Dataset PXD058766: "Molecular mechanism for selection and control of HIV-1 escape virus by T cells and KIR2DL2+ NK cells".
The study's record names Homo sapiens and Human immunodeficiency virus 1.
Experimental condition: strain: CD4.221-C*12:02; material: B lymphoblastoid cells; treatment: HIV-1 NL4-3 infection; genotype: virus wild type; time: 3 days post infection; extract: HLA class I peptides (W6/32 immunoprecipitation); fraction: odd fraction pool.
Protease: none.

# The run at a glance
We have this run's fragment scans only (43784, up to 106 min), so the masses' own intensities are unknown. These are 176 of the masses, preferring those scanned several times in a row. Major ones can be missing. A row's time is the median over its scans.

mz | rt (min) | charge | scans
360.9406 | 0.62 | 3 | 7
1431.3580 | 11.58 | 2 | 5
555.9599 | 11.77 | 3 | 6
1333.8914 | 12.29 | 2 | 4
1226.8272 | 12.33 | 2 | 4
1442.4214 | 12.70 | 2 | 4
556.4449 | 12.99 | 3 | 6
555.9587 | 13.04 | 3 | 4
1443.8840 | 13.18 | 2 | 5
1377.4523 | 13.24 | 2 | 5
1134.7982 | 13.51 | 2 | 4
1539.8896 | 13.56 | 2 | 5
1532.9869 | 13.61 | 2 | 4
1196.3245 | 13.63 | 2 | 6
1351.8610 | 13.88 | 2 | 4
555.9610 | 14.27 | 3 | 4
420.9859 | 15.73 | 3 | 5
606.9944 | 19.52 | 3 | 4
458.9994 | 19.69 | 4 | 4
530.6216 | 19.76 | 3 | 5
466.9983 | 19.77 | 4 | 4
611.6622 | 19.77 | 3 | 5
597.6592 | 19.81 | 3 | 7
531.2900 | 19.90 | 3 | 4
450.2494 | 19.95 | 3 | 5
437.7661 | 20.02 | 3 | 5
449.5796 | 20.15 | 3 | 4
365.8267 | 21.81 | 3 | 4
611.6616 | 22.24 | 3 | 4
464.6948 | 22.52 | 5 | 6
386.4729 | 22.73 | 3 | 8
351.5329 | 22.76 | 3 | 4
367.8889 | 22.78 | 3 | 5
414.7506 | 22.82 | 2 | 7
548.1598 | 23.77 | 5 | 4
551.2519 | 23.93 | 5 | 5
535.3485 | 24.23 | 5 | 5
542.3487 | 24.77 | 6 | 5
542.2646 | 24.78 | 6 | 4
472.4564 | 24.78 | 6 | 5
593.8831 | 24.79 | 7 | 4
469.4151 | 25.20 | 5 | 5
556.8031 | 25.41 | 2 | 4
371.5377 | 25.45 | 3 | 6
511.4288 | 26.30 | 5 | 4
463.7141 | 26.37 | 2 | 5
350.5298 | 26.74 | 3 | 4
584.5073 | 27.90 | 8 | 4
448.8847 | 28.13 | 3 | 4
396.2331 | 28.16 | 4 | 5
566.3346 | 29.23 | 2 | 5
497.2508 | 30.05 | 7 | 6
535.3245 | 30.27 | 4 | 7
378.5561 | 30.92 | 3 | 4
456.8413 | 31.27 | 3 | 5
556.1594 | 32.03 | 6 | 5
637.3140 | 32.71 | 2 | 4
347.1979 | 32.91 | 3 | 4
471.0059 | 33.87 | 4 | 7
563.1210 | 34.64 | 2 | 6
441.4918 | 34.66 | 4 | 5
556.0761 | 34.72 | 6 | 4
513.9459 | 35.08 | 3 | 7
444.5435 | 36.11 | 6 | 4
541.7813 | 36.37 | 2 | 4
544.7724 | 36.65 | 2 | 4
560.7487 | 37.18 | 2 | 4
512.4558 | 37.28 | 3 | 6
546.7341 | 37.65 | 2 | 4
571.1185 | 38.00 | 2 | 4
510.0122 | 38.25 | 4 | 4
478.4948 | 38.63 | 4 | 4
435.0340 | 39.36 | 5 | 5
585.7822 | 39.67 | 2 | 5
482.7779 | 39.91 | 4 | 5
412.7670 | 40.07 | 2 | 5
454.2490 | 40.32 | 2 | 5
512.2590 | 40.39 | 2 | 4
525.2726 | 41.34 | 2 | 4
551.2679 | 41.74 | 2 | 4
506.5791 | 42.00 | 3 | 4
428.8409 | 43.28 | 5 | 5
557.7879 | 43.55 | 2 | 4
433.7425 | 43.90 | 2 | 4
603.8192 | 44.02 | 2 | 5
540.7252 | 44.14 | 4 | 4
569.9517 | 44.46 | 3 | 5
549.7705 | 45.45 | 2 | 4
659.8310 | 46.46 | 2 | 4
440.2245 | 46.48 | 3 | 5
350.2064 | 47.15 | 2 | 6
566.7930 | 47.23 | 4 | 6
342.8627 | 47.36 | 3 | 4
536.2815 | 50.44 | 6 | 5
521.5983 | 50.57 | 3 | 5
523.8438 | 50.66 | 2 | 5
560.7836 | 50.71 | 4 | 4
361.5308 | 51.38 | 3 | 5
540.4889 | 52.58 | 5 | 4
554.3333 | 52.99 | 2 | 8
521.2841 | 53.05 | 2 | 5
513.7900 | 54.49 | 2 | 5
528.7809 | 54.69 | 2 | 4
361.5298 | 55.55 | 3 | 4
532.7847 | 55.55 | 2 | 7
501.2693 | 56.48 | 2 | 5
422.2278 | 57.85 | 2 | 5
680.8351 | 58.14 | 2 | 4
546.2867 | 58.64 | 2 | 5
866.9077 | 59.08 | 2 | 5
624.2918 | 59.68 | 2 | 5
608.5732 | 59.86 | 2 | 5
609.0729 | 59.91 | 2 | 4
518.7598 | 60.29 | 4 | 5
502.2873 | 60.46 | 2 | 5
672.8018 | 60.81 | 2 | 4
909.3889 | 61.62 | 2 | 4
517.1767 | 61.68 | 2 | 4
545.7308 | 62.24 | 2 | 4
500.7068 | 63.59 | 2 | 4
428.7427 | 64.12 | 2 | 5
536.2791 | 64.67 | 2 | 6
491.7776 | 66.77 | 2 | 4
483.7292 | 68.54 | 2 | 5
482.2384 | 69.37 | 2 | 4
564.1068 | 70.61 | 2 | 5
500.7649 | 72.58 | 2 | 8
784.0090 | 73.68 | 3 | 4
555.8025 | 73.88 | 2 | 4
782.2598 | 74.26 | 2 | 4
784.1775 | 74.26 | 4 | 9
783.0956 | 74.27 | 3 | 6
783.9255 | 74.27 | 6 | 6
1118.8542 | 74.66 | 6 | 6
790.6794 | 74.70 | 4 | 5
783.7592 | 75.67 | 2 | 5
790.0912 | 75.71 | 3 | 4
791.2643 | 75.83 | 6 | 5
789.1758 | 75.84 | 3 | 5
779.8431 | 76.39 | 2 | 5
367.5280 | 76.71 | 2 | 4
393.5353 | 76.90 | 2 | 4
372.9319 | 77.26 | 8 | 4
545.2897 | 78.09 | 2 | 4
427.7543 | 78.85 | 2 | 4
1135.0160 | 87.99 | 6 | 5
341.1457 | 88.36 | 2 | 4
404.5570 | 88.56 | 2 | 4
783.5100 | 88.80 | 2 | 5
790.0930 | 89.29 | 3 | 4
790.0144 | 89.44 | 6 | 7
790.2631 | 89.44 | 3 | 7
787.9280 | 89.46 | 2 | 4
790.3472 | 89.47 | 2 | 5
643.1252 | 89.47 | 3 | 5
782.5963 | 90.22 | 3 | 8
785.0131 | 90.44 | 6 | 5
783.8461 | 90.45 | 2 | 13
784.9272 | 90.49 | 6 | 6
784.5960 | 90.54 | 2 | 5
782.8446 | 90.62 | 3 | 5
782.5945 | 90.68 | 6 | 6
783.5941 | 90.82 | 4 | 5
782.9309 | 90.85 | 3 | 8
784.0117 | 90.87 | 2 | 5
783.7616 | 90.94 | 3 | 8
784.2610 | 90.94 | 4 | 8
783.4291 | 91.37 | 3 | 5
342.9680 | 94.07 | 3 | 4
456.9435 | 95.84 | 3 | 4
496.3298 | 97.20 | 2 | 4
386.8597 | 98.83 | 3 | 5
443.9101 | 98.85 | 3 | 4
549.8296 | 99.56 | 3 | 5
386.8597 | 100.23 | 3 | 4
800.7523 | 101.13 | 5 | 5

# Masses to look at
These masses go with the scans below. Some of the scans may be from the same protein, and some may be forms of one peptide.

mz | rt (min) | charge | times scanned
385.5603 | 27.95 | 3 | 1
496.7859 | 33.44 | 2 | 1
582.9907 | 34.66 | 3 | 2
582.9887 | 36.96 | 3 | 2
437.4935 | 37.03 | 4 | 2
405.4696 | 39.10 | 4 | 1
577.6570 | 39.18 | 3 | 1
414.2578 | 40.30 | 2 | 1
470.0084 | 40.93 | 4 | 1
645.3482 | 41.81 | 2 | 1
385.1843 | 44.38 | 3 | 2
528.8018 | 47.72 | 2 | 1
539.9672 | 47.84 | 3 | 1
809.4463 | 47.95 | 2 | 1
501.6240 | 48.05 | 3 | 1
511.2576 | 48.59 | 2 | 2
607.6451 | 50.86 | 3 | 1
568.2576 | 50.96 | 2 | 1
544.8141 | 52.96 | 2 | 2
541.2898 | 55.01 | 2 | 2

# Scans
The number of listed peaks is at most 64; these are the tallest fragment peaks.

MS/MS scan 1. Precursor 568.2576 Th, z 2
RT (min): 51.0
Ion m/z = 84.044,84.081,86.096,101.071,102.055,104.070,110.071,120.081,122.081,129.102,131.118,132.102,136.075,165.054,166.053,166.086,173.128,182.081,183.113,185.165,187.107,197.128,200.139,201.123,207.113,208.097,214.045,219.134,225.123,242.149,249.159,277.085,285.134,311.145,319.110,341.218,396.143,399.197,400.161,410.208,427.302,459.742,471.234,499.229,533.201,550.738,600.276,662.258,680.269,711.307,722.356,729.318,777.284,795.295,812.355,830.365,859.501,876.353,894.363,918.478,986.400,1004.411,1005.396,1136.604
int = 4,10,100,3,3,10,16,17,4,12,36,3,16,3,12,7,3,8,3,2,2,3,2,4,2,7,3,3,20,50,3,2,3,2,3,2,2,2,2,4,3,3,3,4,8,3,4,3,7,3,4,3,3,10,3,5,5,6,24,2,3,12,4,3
Best hit: LQVDFHTEM(+15.99), confident, 99%
From: Galectin-10 (CLC, Q05315)
Labelled peaks:
84.044 immonium E-H2O
86.096 immonium L/I
101.071 immonium Q
102.055 immonium E
110.071 immonium H
120.081 immonium F
166.053 y1
225.123 b2-NH3
242.149 b2
277.085 y2-H2O
285.134 internal FH
341.218 b3
396.143 y3
400.161 internal DFH
499.229 internal VDFH
533.201 y4
662.258 y5-H2O
680.269 y5
722.356 b6-H2O
777.284 y6-H2O
795.295 y6
830.365 y7-CH4SO
876.353 y7-H2O
894.363 y7
1004.411 y8-H2O
1005.396 y8-NH3

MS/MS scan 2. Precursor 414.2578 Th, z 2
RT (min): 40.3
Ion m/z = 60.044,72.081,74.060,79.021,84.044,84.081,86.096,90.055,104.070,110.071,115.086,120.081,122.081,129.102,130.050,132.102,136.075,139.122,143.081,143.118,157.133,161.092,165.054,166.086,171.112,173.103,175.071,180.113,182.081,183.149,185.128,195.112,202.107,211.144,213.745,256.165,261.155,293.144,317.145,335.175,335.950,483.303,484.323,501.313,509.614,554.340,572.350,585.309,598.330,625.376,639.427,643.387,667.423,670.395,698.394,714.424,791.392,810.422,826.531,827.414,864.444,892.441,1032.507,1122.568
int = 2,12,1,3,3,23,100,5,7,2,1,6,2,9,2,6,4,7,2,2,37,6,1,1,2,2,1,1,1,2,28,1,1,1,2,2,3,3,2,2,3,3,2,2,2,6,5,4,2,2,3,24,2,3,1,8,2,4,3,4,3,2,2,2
Best hit: LAAARLAAA, confident, 98%
From: Protein disulfide-isomerase A3 (PDIA3, P30101)
Labelled peaks:
86.096 immonium L/I
90.055 y1
143.081 y2-H2O
157.133 a2
161.092 y2
185.128 b2
256.165 b3
483.303 b5
501.313 y5
572.350 y6
639.427 a7
643.387 y7
667.423 b7
714.424 y8

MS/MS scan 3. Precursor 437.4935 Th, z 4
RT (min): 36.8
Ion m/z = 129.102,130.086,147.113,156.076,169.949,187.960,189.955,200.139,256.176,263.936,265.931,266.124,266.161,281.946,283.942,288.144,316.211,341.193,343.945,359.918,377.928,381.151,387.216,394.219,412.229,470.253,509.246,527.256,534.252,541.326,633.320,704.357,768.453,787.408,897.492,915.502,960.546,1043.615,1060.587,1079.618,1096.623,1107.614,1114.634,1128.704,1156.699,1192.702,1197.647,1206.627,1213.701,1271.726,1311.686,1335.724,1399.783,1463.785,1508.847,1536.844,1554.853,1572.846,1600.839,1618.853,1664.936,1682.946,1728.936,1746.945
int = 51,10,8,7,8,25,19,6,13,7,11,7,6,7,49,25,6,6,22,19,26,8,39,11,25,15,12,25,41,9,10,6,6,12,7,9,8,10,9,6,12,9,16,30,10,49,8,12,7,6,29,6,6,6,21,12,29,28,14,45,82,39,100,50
Best hit: RVMM(+15.99)VAKKFLDAGHK, confident, 98%
From: Protein disulfide-isomerase A3 (PDIA3, P30101)
Labelled peaks:
129.102 y1-H2O
130.086 y1-NH3
147.113 y1
256.176 b2
266.124 internal AGH
266.161 y2-H2O
341.193 y3
381.151 internal DAGH
387.216 b3
394.219 y4-H2O
412.229 y4
470.253 b4-CH4SO
509.246 y5-H2O
527.256 y5
534.252 b4
633.320 b5
704.357 b6
768.453 b7-CH4SO
787.408 y7
897.492 y8-H2O
915.502 y8
960.546 b8
1043.615 b9-CH4SO
1079.618 a9
1096.623 y10-H2O
1107.614 b9
1114.634 y10
1156.699 b10-CH4SO
1213.701 y11
1271.726 b11-CH4SO
1335.724 b11
1399.783 b13-CH4SO
1463.785 b13
1536.844 b14-CH4SO
1572.846 y14-H2O
1600.839 b14
1746.945 precursor

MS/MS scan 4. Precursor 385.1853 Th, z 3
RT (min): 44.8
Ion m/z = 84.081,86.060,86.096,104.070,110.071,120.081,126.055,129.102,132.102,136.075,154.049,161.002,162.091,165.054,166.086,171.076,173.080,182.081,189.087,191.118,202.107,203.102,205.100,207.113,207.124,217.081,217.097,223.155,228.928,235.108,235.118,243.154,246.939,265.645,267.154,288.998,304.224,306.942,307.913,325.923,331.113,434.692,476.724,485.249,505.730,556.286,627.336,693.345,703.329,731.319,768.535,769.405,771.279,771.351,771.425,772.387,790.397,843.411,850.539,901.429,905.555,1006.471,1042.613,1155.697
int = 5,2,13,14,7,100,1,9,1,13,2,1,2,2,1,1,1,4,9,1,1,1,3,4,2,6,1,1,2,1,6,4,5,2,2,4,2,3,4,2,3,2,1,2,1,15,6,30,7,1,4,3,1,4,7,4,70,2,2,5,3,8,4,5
Best hit: FSEPHARFY, confident, 99%
From: cAMP-dependent protein kinase catalytic subunit alpha (PRKACA, P17612) (or a close relative)
Labelled peaks:
110.071 immonium H
120.081 immonium F
136.075 immonium Y
182.081 y1
189.087 internal SE-CO
207.113 a2
207.124 internal PH-CO
217.081 internal SE
217.097 b2-H2O
235.108 b2
235.118 internal PH
485.249 y3
556.286 y4
693.345 y5
790.397 y6
901.429 y7-H2O
1006.471 y8

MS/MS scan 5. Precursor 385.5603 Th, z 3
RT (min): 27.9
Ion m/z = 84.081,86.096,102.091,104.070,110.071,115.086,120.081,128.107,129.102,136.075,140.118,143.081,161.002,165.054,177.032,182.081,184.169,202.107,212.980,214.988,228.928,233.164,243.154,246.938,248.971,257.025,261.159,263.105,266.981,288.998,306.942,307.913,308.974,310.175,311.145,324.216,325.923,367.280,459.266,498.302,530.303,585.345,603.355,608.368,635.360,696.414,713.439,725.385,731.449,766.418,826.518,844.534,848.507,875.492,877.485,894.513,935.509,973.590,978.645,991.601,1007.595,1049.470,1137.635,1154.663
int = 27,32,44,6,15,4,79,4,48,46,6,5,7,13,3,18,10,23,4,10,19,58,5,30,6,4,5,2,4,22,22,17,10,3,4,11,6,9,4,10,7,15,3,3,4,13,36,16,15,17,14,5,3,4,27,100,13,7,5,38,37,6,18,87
Best hit: FIKQRTAKY, confident, 99%
From: CREB-binding protein (CREBBP, Q92793)
Labelled peaks:
84.081 immonium K-NH3
86.096 immonium L/I
120.081 immonium F
136.075 immonium Y
182.081 y1
233.164 a2
261.159 b2
310.175 y2
766.418 y6
877.485 y7-NH3
894.513 y7
973.590 b8
1007.595 y8
1154.663 precursor

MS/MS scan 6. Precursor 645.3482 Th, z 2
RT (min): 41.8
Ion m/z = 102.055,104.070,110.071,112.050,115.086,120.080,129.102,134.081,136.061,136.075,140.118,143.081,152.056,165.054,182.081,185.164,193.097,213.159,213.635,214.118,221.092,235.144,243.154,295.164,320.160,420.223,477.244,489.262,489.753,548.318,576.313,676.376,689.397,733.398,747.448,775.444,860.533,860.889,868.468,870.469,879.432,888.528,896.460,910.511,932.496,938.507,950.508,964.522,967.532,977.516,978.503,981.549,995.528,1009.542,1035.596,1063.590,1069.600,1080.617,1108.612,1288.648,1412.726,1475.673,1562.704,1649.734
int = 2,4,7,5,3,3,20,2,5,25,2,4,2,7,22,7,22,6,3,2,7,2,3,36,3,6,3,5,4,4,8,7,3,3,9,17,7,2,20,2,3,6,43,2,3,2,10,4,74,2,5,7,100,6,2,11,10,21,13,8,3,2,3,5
Best hit: GYKAKQGYVIY, confident, 99%
From: Large ribosomal subunit protein eL15 (RPL15, P61313)
Labelled peaks:
136.075 immonium Y
182.081 y1
185.164 internal VI-CO
193.097 a2
213.159 internal VI
221.092 b2
295.164 y2
320.160 internal GYV
420.223 b4
477.244 internal KQGY
489.262 b9-H2O²⁺
489.753 b9-NH3²⁺
548.318 b5
676.376 b6
733.398 b7
868.468 a8
870.469 y7
879.432 b8-NH3
896.460 b8
967.532 a9
977.516 b9-H2O
978.503 b9-NH3
995.528 b9
1069.600 y9
1080.617 a10
1108.612 b10

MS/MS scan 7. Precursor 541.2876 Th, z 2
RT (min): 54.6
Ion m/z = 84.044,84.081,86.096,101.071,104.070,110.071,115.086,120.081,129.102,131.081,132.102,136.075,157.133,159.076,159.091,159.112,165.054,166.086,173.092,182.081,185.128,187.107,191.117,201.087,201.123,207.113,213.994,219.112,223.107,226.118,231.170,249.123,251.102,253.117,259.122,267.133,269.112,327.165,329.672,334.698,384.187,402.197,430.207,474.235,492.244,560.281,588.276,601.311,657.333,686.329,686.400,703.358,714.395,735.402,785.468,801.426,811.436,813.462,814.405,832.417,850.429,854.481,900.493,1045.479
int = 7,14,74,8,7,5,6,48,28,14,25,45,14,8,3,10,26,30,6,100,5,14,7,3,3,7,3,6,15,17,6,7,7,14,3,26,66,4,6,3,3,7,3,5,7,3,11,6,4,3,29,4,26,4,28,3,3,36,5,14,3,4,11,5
Best hit: none found

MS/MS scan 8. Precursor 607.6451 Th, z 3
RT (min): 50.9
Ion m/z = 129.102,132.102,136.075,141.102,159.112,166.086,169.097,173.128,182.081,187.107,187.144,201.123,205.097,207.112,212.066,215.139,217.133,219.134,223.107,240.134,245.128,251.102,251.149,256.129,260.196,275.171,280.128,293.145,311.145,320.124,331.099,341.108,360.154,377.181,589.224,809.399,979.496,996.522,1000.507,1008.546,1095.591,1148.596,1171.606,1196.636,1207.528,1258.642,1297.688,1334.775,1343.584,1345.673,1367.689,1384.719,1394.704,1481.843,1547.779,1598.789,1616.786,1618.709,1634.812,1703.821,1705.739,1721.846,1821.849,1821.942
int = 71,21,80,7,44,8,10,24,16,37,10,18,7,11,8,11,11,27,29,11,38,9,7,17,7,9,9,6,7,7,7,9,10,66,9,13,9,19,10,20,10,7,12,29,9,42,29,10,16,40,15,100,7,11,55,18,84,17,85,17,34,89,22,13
Best hit: VSSYSTTVFRTSKPFN, confident, 99%
From: Oxysterol-binding protein 1 (OSBP, P22059)
Labelled peaks:
136.075 immonium Y
159.112 a2
169.097 b2-H2O
173.128 internal TV-CO
187.107 b2
201.123 internal TV
217.133 internal PF-CO
223.107 internal SY-CO
245.128 internal PF
251.102 internal SY
256.129 b3-H2O
280.128 y2
360.154 y3-NH3
377.181 y3
809.399 y14-NH3²⁺
979.496 y8-NH3
996.522 y8
1095.591 y9
1196.636 y10
1297.688 y11
1367.689 y12-NH3
1384.719 y12
1547.779 y13
1634.812 y14
1703.821 y15-H2O
1721.846 y15

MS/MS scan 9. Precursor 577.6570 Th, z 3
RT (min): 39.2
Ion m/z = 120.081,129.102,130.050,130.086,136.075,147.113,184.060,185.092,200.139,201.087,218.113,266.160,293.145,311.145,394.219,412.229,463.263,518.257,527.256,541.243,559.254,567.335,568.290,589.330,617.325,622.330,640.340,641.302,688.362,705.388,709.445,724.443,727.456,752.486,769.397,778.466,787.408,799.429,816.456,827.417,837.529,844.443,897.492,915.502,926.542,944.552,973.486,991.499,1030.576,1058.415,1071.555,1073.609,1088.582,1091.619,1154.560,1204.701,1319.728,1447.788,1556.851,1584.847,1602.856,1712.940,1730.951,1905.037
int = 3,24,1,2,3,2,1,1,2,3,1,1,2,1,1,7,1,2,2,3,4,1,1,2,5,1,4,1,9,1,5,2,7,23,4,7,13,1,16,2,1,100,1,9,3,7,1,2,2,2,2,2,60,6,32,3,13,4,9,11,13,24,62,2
Compared with scan 3, this peptide measures about 16.00 Da lighter. The peaks in common include scan 3's y1, y4, y5, y7 and y8. Shifted by that mass: scan 3's b4 to 518.257, b5 to 617.325, b6 to 688.362, b8 to 944.552, b9 to 1091.619.
Best hit: RVMMVAKKFLDAGHK, confident, 99%
From: Protein disulfide-isomerase A3 (PDIA3, P30101)
Labelled peaks:
120.081 b2-NH3²⁺
129.102 y1-H2O
130.086 y1-NH3
147.113 y1
266.160 y2-H2O
394.219 y4-H2O
412.229 y4
518.257 b4
527.256 y5
589.330 a5
617.325 b5
622.330 y6-H2O
640.340 y6
688.362 b6
769.397 y7-H2O
787.408 y7
799.429 b7-NH3
816.456 b7
897.492 y8-H2O
915.502 y8
926.542 b8-H2O
944.552 b8
1073.609 b9-H2O
1091.619 b9
1204.701 b10
1319.728 b11
1447.788 b13
1556.851 y14-H2O
1584.847 b14
1730.951 precursor

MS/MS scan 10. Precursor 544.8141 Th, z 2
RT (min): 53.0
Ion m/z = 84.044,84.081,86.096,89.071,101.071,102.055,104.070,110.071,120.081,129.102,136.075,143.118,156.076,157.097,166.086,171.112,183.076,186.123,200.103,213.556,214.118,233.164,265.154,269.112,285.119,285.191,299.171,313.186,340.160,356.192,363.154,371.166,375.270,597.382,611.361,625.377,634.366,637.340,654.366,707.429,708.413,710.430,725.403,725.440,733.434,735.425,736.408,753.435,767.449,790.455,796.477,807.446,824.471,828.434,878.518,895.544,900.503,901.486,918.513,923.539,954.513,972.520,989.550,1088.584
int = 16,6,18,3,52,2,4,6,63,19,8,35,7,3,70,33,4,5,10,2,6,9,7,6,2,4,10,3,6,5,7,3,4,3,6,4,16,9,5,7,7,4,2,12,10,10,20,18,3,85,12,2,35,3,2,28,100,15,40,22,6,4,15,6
Best hit: VAQGVRVGGVF, confident, 99%
From: Mth938 domain-containing protein (AAMDC, Q9H7C9)
Labelled peaks:
84.044 immonium Q-NH3
101.071 immonium Q
120.081 immonium F
129.102 internal GV-CO
143.118 a2
157.097 internal GV
166.086 y1
171.112 b2
200.103 internal AQ
214.118 internal VGG
265.154 y2
299.171 b3
313.186 internal VGGV
356.192 b4
611.361 b6
634.366 y6
710.430 b7
733.434 y7
767.449 b8
790.455 y8
796.477 a9
807.446 b9-NH3
824.471 b9
895.544 a10
901.486 y9-NH3
918.513 y9
923.539 b10
972.520 y10-NH3
989.550 y10

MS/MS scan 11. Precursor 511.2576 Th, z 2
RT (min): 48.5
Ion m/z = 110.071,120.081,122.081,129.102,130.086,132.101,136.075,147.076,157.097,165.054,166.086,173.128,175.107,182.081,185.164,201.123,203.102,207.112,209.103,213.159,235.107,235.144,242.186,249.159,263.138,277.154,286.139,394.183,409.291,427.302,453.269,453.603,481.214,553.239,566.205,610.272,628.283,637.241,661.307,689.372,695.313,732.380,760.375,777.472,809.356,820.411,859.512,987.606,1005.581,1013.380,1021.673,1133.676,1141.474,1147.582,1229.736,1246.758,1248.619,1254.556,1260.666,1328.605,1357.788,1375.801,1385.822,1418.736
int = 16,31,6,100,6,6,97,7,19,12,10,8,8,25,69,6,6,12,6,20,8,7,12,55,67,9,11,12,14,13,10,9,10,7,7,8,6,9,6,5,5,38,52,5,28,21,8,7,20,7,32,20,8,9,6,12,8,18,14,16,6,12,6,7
Best hit: VINAAHSFY, fairly confident, 85%
From: GMP synthase [glutamine-hydrolyzing] (GMPS, P49915)
Labelled peaks:
110.071 immonium H
120.081 immonium F
136.075 immonium Y
182.081 y1
185.164 a2
213.159 b2
394.183 internal NAAH
553.239 y4
695.313 y6
809.356 y7

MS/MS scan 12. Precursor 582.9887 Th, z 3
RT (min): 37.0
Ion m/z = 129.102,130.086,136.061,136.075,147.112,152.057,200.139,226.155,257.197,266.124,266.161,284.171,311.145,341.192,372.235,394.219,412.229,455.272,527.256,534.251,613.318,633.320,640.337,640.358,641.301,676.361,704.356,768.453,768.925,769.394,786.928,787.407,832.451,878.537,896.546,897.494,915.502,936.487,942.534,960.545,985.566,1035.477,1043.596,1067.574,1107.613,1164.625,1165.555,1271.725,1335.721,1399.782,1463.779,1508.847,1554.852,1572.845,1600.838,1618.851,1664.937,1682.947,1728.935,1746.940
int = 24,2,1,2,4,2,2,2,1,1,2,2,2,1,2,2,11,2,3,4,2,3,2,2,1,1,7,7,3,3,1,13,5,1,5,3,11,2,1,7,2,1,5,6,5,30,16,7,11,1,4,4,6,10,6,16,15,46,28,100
Same neutral mass as scan 3, in a different charge state and at about the same time. Recurring here: that scan's b13, b14, y1, y3, y4, y5, y7 and y8.
Best hit: RVMM(+15.99)VAKKFLDAGHK, tentative, 50%; else RVM(+15.99)MVAKKFLDAGHK, tentative, 45%
Positional isomers that this scan does not fully resolve.
From: Protein disulfide-isomerase A3 (PDIA3, P30101)
Labelled peaks (first sequence):
129.102 y1-H2O
130.086 y1-NH3
147.112 y1
266.124 internal AGH
266.161 y2-H2O
284.171 y2
341.192 y3
394.219 y4-H2O
412.229 y4
527.256 y5
534.251 b4
633.320 b5
640.337 y6
640.358 b6-CH4SO
676.361 a6
704.356 b6
768.453 b7-CH4SO
769.394 y7-H2O
786.928 y14-H2O²⁺
787.407 y7
832.451 b7
896.546 b8-CH4SO
897.494 y8-H2O
915.502 y8
942.534 b8-H2O
960.545 b8
1043.596 y9
1107.613 b9
1271.725 b11-CH4SO
1335.721 b11
1399.782 b13-CH4SO
1463.779 b13
1572.845 y14-H2O
1600.838 b14
1746.940 precursor

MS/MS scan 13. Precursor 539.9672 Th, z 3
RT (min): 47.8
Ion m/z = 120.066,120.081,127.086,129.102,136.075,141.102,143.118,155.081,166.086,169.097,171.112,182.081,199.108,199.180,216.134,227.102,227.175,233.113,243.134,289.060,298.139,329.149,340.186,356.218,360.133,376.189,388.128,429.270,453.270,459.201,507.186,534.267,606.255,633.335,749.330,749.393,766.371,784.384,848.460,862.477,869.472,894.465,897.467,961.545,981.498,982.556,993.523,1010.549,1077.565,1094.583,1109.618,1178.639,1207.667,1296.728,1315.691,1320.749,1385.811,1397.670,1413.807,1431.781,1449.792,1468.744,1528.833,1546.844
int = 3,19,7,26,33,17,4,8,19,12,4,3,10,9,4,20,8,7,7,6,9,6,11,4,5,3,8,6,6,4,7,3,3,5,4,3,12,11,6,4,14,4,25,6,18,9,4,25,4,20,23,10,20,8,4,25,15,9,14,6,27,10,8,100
Best hit: APEIILSKGYNKAVD, confident, 99%
From: cAMP-dependent protein kinase catalytic subunit alpha (PRKACA, P17612) (or a close relative)
Labelled peaks:
136.075 immonium Y
141.102 a2
143.118 internal AV-CO
169.097 b2
171.112 internal AV
199.108 internal PE-CO
199.180 internal II-CO
216.134 internal SK
227.102 internal PE
227.175 internal II
233.113 y2
243.134 internal EI
298.139 b3
340.186 internal PEI
356.218 internal EII
453.270 internal PEII
766.371 y7
894.465 y8
981.498 y9
1077.565 y10-NH3
1094.583 y10
1207.667 y11
1296.728 b12-H2O
1320.749 y12
1431.781 y13-H2O
1449.792 y13
1528.833 y14-H2O
1546.844 y14

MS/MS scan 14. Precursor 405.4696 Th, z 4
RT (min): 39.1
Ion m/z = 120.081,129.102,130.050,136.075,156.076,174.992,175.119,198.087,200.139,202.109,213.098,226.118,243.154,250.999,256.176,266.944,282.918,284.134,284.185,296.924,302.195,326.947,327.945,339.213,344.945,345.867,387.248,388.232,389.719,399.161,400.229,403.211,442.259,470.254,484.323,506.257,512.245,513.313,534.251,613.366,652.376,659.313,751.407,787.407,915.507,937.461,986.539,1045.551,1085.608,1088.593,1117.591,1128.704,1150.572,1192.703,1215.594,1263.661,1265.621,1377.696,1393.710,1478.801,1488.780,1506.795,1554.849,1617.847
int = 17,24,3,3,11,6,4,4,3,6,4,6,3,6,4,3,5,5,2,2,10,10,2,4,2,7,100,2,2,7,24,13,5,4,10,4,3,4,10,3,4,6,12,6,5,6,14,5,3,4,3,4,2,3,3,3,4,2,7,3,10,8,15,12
Relative to scan 3, the neutral mass is about 128.10 Da lighter. Shared peaks include that scan's b2 and b4. Shifted by that mass: that scan's y3 to 213.098 (y2 here), y4 to 284.134 (y3 here), y5 to 399.161 (y4 here), y7 to 659.313 (y6 here), y8 to 787.407 (y7 here).
Best hit: RVM(+15.99)MVAKKFLDAGH, confident, 99%
From: Protein disulfide-isomerase A3 (PDIA3, P30101)
Labelled peaks:
120.081 b2-NH3²⁺
156.076 y1
202.109 b3²⁺
213.098 y2
256.176 b2
284.134 y3
339.213 b3-CH4SO
399.161 y4
403.211 b3
470.254 b4-CH4SO
506.257 a4
512.245 y5
534.251 b4
659.313 y6
787.407 y7
915.507 y8
986.539 y9
1085.608 y10

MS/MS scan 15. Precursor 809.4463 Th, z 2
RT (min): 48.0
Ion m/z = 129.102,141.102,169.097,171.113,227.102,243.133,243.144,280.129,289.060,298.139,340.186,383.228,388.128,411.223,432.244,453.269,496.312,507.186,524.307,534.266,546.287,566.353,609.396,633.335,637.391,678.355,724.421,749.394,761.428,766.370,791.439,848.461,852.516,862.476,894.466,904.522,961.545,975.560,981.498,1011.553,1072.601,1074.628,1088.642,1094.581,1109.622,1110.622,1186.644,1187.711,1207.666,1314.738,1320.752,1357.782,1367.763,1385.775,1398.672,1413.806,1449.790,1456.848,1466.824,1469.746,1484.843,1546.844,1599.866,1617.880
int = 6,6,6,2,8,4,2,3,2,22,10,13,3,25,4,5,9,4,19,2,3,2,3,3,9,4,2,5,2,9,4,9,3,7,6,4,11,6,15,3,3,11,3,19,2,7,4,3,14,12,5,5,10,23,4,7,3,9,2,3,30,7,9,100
The same neutral mass as scan 13, at another charge and at about the same time. Shared peaks include that scan's y7, y8, y9, y10, y11, y12, y13 and y14.
Best hit: APEIILSKGYNKAVD, confident, 99%
From: cAMP-dependent protein kinase catalytic subunit alpha (PRKACA, P17612) (or a close relative)
Labelled peaks:
141.102 a2
169.097 b2
171.113 internal AV
227.102 internal PE
243.133 internal EI
243.144 internal NK
280.129 b3-H2O
298.139 b3
340.186 internal PEI
383.228 a4
411.223 b4
432.244 y4
453.269 internal PEII
496.312 a5
524.307 b5
546.287 y5
566.353 internal PEIIL
609.396 a6
637.391 b6
724.421 b7
766.370 y7
852.516 b8
894.466 y8
981.498 y9
1072.601 b10
1094.581 y10
1186.644 b11
1207.666 y11
1314.738 b12
1320.752 y12
1357.782 a13
1367.763 b13-H2O
1385.775 b13
1449.790 y13
1456.848 a14
1466.824 b14-H2O
1484.843 b14
1546.844 y14
1617.880 precursor

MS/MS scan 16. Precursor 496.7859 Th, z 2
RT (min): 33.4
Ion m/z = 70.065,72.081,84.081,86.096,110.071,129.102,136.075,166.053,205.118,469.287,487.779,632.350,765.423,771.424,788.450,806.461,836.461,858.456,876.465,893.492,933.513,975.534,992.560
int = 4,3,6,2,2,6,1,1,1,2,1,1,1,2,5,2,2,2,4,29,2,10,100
Best hit: RAAGLYRSV, fairly confident, 90%
From: Probable E3 ubiquitin-protein ligase HERC1 (HERC1, Q15751)
Labelled peaks:
72.081 immonium V
86.096 immonium L/I
136.075 immonium Y
205.118 y2
469.287 b5
487.779 precursor-H2O²⁺
632.350 b6
765.423 y7
771.424 b7-NH3
788.450 b7
836.461 y8
858.456 b8-NH3
992.560 precursor

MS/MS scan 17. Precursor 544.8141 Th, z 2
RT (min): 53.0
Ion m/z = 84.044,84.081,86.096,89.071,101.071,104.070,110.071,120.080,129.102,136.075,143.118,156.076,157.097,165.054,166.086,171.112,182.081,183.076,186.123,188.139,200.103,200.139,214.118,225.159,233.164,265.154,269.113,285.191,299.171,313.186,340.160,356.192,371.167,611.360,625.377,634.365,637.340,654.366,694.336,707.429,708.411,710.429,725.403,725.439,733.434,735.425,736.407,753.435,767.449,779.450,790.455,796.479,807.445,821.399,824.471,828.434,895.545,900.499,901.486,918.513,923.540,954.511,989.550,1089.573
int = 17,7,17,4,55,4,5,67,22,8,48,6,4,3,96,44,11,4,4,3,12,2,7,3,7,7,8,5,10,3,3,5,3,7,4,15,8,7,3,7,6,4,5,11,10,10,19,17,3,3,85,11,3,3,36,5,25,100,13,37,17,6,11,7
Same precursor as scan 10 and at about the same time. The peaks in common include that scan's b10, y1, y2, y6, y7, y8, y9 and y10.
Best hit: VAQGVRVGGVF, confident, 99%
From: Mth938 domain-containing protein (AAMDC, Q9H7C9)
Labelled peaks:
84.044 immonium Q-NH3
101.071 immonium Q
120.080 immonium F
129.102 internal GV-CO
143.118 a2
157.097 internal GV
166.086 y1
171.112 b2
200.103 internal AQ
214.118 internal VGG
265.154 y2
299.171 b3
313.186 internal VGGV
356.192 b4
611.360 b6
634.365 y6
710.429 b7
733.434 y7
767.449 b8
790.455 y8
796.479 a9
807.445 b9-NH3
824.471 b9
895.545 a10
901.486 y9-NH3
918.513 y9
923.540 b10
989.550 y10

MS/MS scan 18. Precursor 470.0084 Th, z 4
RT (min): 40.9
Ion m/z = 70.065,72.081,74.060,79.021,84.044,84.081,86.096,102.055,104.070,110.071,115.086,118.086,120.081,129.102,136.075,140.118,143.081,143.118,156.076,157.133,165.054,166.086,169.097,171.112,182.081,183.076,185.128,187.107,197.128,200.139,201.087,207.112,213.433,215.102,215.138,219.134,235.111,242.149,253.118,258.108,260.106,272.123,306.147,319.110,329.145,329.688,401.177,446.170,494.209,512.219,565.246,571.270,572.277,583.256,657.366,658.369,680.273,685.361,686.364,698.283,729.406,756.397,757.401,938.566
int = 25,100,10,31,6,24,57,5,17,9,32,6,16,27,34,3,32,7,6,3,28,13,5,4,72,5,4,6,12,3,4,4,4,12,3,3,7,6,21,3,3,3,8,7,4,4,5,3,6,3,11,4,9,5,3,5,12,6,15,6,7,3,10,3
Best hit: AELSRQKREADARLSF, tentative, 40%
Labelled peaks:
84.044 immonium E-H2O
84.081 immonium K-NH3
86.096 immonium L/I
102.055 immonium E
120.081 immonium F
166.086 y1
183.076 b2-H2O
201.087 b2
253.118 y2
657.366 a6
685.361 b6
756.397 b13²⁺

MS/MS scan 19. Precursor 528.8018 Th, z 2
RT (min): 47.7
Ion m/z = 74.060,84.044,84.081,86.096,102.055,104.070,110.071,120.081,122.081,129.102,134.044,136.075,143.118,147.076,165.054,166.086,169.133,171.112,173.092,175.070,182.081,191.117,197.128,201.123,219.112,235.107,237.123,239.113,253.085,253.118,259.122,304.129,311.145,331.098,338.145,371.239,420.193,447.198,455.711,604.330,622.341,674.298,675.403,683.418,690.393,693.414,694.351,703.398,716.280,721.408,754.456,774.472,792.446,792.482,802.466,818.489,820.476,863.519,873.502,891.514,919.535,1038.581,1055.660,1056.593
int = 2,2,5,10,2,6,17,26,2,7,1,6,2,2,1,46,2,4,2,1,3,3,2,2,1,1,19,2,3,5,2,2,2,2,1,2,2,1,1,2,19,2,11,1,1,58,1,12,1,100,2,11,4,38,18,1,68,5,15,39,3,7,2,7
Best hit: HTRLNVVAF, confident, 99%
From: Nuclear RNA export factor 1 (NXF1, Q9UBU9)
Labelled peaks:
74.060 immonium T
86.096 immonium L/I
110.071 immonium H
120.081 immonium F
143.118 internal VA-CO
166.086 y1
171.112 internal VA
219.112 y2-H2O
237.123 y2
239.113 b2
371.239 internal TRL
604.330 b5-H2O
622.341 b5
693.414 a6
703.398 b6-H2O
721.408 b6
792.482 a7
802.466 b7-H2O
818.489 y7
820.476 b7
863.519 a8
873.502 b8-H2O
891.514 b8
919.535 y8
1056.593 precursor

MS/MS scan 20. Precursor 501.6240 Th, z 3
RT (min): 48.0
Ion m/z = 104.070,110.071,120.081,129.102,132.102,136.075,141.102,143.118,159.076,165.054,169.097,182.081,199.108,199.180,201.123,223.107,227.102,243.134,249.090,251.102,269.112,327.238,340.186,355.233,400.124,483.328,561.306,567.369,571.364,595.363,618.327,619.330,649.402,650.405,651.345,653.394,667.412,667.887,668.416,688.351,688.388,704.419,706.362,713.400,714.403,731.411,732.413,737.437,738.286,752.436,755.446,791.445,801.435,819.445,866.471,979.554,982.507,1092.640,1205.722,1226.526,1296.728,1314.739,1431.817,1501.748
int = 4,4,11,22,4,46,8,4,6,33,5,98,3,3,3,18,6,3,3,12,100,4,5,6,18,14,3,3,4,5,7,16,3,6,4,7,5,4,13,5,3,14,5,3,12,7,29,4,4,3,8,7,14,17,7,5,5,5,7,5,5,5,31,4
Against scan 15, this peptide measures about 115.03 Da lighter. Recurring here: that scan's b2 and b12. Moved by the same mass: that scan's y7 to 651.345 (y6 here), y9 to 866.471 (y8 here), y10 to 979.554 (y9 here), y11 to 1092.640 (y10 here), y12 to 1205.722 (y11 here).
Best hit: APEIILSKGYNKAV, confident, 99%
From: cAMP-dependent protein kinase catalytic subunit alpha (PRKACA, P17612) (or a close relative)
Labelled peaks:
136.075 immonium Y
141.102 a2
169.097 b2
651.345 y6
667.887 y12²⁺
866.471 y8
979.554 y9
1092.640 y10
1205.722 y11
1296.728 b12-H2O
1314.739 b12
1431.817 y13

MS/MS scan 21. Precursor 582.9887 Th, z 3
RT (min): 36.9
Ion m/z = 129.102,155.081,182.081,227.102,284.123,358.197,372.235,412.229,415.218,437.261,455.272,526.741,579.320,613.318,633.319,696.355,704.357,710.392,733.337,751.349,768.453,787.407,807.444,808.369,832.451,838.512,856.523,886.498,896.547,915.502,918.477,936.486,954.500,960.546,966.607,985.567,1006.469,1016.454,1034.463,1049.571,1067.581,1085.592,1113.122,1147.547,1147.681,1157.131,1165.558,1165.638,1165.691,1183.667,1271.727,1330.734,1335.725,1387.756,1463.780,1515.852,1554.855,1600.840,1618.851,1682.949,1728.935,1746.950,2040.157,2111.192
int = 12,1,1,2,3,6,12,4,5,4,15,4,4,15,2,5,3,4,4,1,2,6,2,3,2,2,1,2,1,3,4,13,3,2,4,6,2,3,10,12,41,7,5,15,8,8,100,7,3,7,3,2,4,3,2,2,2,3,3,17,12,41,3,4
Best hit: RVMM(+15.99)VAKKFLDAGHK, tentative, 50%; else RVM(+15.99)MVAKKFLDAGHK, tentative, 40%
Positional isomers that this scan does not fully resolve.
From: Protein disulfide-isomerase A3 (PDIA3, P30101)
Labelled peaks (first sequence):
129.102 y1-H2O
412.229 y4
633.319 b5
704.357 b6
768.453 b7-CH4SO
787.407 y7
832.451 b7
896.547 b8-CH4SO
915.502 y8
960.546 b8
1271.727 b11-CH4SO
1335.725 b11
1463.780 b13
1600.840 b14
1746.950 precursor

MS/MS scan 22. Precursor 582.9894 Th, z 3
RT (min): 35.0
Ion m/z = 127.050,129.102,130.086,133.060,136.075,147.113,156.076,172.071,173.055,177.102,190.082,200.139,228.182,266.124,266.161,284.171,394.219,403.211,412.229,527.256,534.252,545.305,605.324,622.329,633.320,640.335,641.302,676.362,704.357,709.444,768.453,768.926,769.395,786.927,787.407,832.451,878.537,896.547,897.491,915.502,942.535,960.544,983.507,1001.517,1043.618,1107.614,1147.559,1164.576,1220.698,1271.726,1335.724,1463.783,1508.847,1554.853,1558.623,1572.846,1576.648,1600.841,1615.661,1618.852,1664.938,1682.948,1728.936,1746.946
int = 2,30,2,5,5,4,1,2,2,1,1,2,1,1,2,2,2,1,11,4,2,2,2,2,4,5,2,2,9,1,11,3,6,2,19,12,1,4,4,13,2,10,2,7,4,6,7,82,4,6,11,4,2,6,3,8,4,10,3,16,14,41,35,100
Same neutral mass as scan 3, in a different charge state, but 2 min earlier. A modification may sit on another residue here, which would move the fragments between the two sites. Recurring here: that scan's b11, b13, b14, y1, y4, y5, y7 and y8.
Best hit: RVM(+15.99)MVAKKFLDAGHK, fairly confident, 95%; else RVMM(+15.99)VAKKFLDAGHK, doubtful, 5%
Positional isomers that this scan does not fully resolve.
From: Protein disulfide-isomerase A3 (PDIA3, P30101)
Labelled peaks (first sequence):
129.102 y1-H2O
130.086 y1-NH3
147.113 y1
228.182 a2
266.124 internal AGH
266.161 y2-H2O
284.171 y2
394.219 y4-H2O
403.211 b3
412.229 y4
527.256 y5
534.252 b4
545.305 b9-H2O²⁺
605.324 a5
622.329 y6-H2O
633.320 b5
640.335 y6
676.362 a6
704.357 b6
768.453 b7-CH4SO
769.395 y7-H2O
786.927 y14-H2O²⁺
787.407 y7
832.451 b7
896.547 b8-CH4SO
897.491 y8-H2O
915.502 y8
942.535 b8-H2O
960.544 b8
1043.618 b9-CH4SO
1107.614 b9
1220.698 b10
1271.726 b11-CH4SO
1335.724 b11
1463.783 b13
1572.846 y14-H2O
1600.841 b14
1746.946 precursor

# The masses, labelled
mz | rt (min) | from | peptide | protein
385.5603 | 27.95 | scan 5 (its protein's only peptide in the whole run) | FIKQRTAKY | CREBBP (rests on one peptide)
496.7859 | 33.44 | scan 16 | RAAGLYRSV | HERC1
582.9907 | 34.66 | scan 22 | RVM(+15.99)MVAKKFLDAGHK (site uncertain) | PDIA3
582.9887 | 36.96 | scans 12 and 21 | RVMM(+15.99)VAKKFLDAGHK (site uncertain) | PDIA3
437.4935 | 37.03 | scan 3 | RVMM(+15.99)VAKKFLDAGHK | PDIA3
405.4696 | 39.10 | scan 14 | RVM(+15.99)MVAKKFLDAGH | PDIA3
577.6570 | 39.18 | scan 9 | RVMMVAKKFLDAGHK | PDIA3
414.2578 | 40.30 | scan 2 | LAAARLAAA | PDIA3
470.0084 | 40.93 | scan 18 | AELSRQKREADARLSF (only a guess) | -
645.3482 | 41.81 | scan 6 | GYKAKQGYVIY | RPL15
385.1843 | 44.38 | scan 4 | FSEPHARFY | PRKACA (or a close relative)
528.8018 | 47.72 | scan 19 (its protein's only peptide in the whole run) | HTRLNVVAF | NXF1 (rests on one peptide)
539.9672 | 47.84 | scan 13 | APEIILSKGYNKAVD | PRKACA (or a close relative)
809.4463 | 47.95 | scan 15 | APEIILSKGYNKAVD | PRKACA (or a close relative)
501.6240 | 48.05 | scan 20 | APEIILSKGYNKAV | PRKACA (or a close relative)
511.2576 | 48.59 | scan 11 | VINAAHSFY | GMPS
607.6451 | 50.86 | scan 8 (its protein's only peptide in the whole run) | VSSYSTTVFRTSKPFN | OSBP (rests on one peptide)
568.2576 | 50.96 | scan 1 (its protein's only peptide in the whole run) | LQVDFHTEM(+15.99) | CLC (rests on one peptide)
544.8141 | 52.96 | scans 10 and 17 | VAQGVRVGGVF | AAMDC
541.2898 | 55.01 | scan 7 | unknown | -

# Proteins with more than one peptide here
- Scans 2, 3, 9, 12, 14, 21 and 22: 3 peptides of Protein disulfide-isomerase A3 (PDIA3, P30101). These scans cover residues 16-24 and 282-296 of its 505 residues.
- Scans 4, 13, 15 and 20: 3 peptides of cAMP-dependent protein kinase catalytic subunit alpha (PRKACA, P17612). These scans cover residues 139-147 and 207-221 of its 351 residues. Each could also come from a close relative.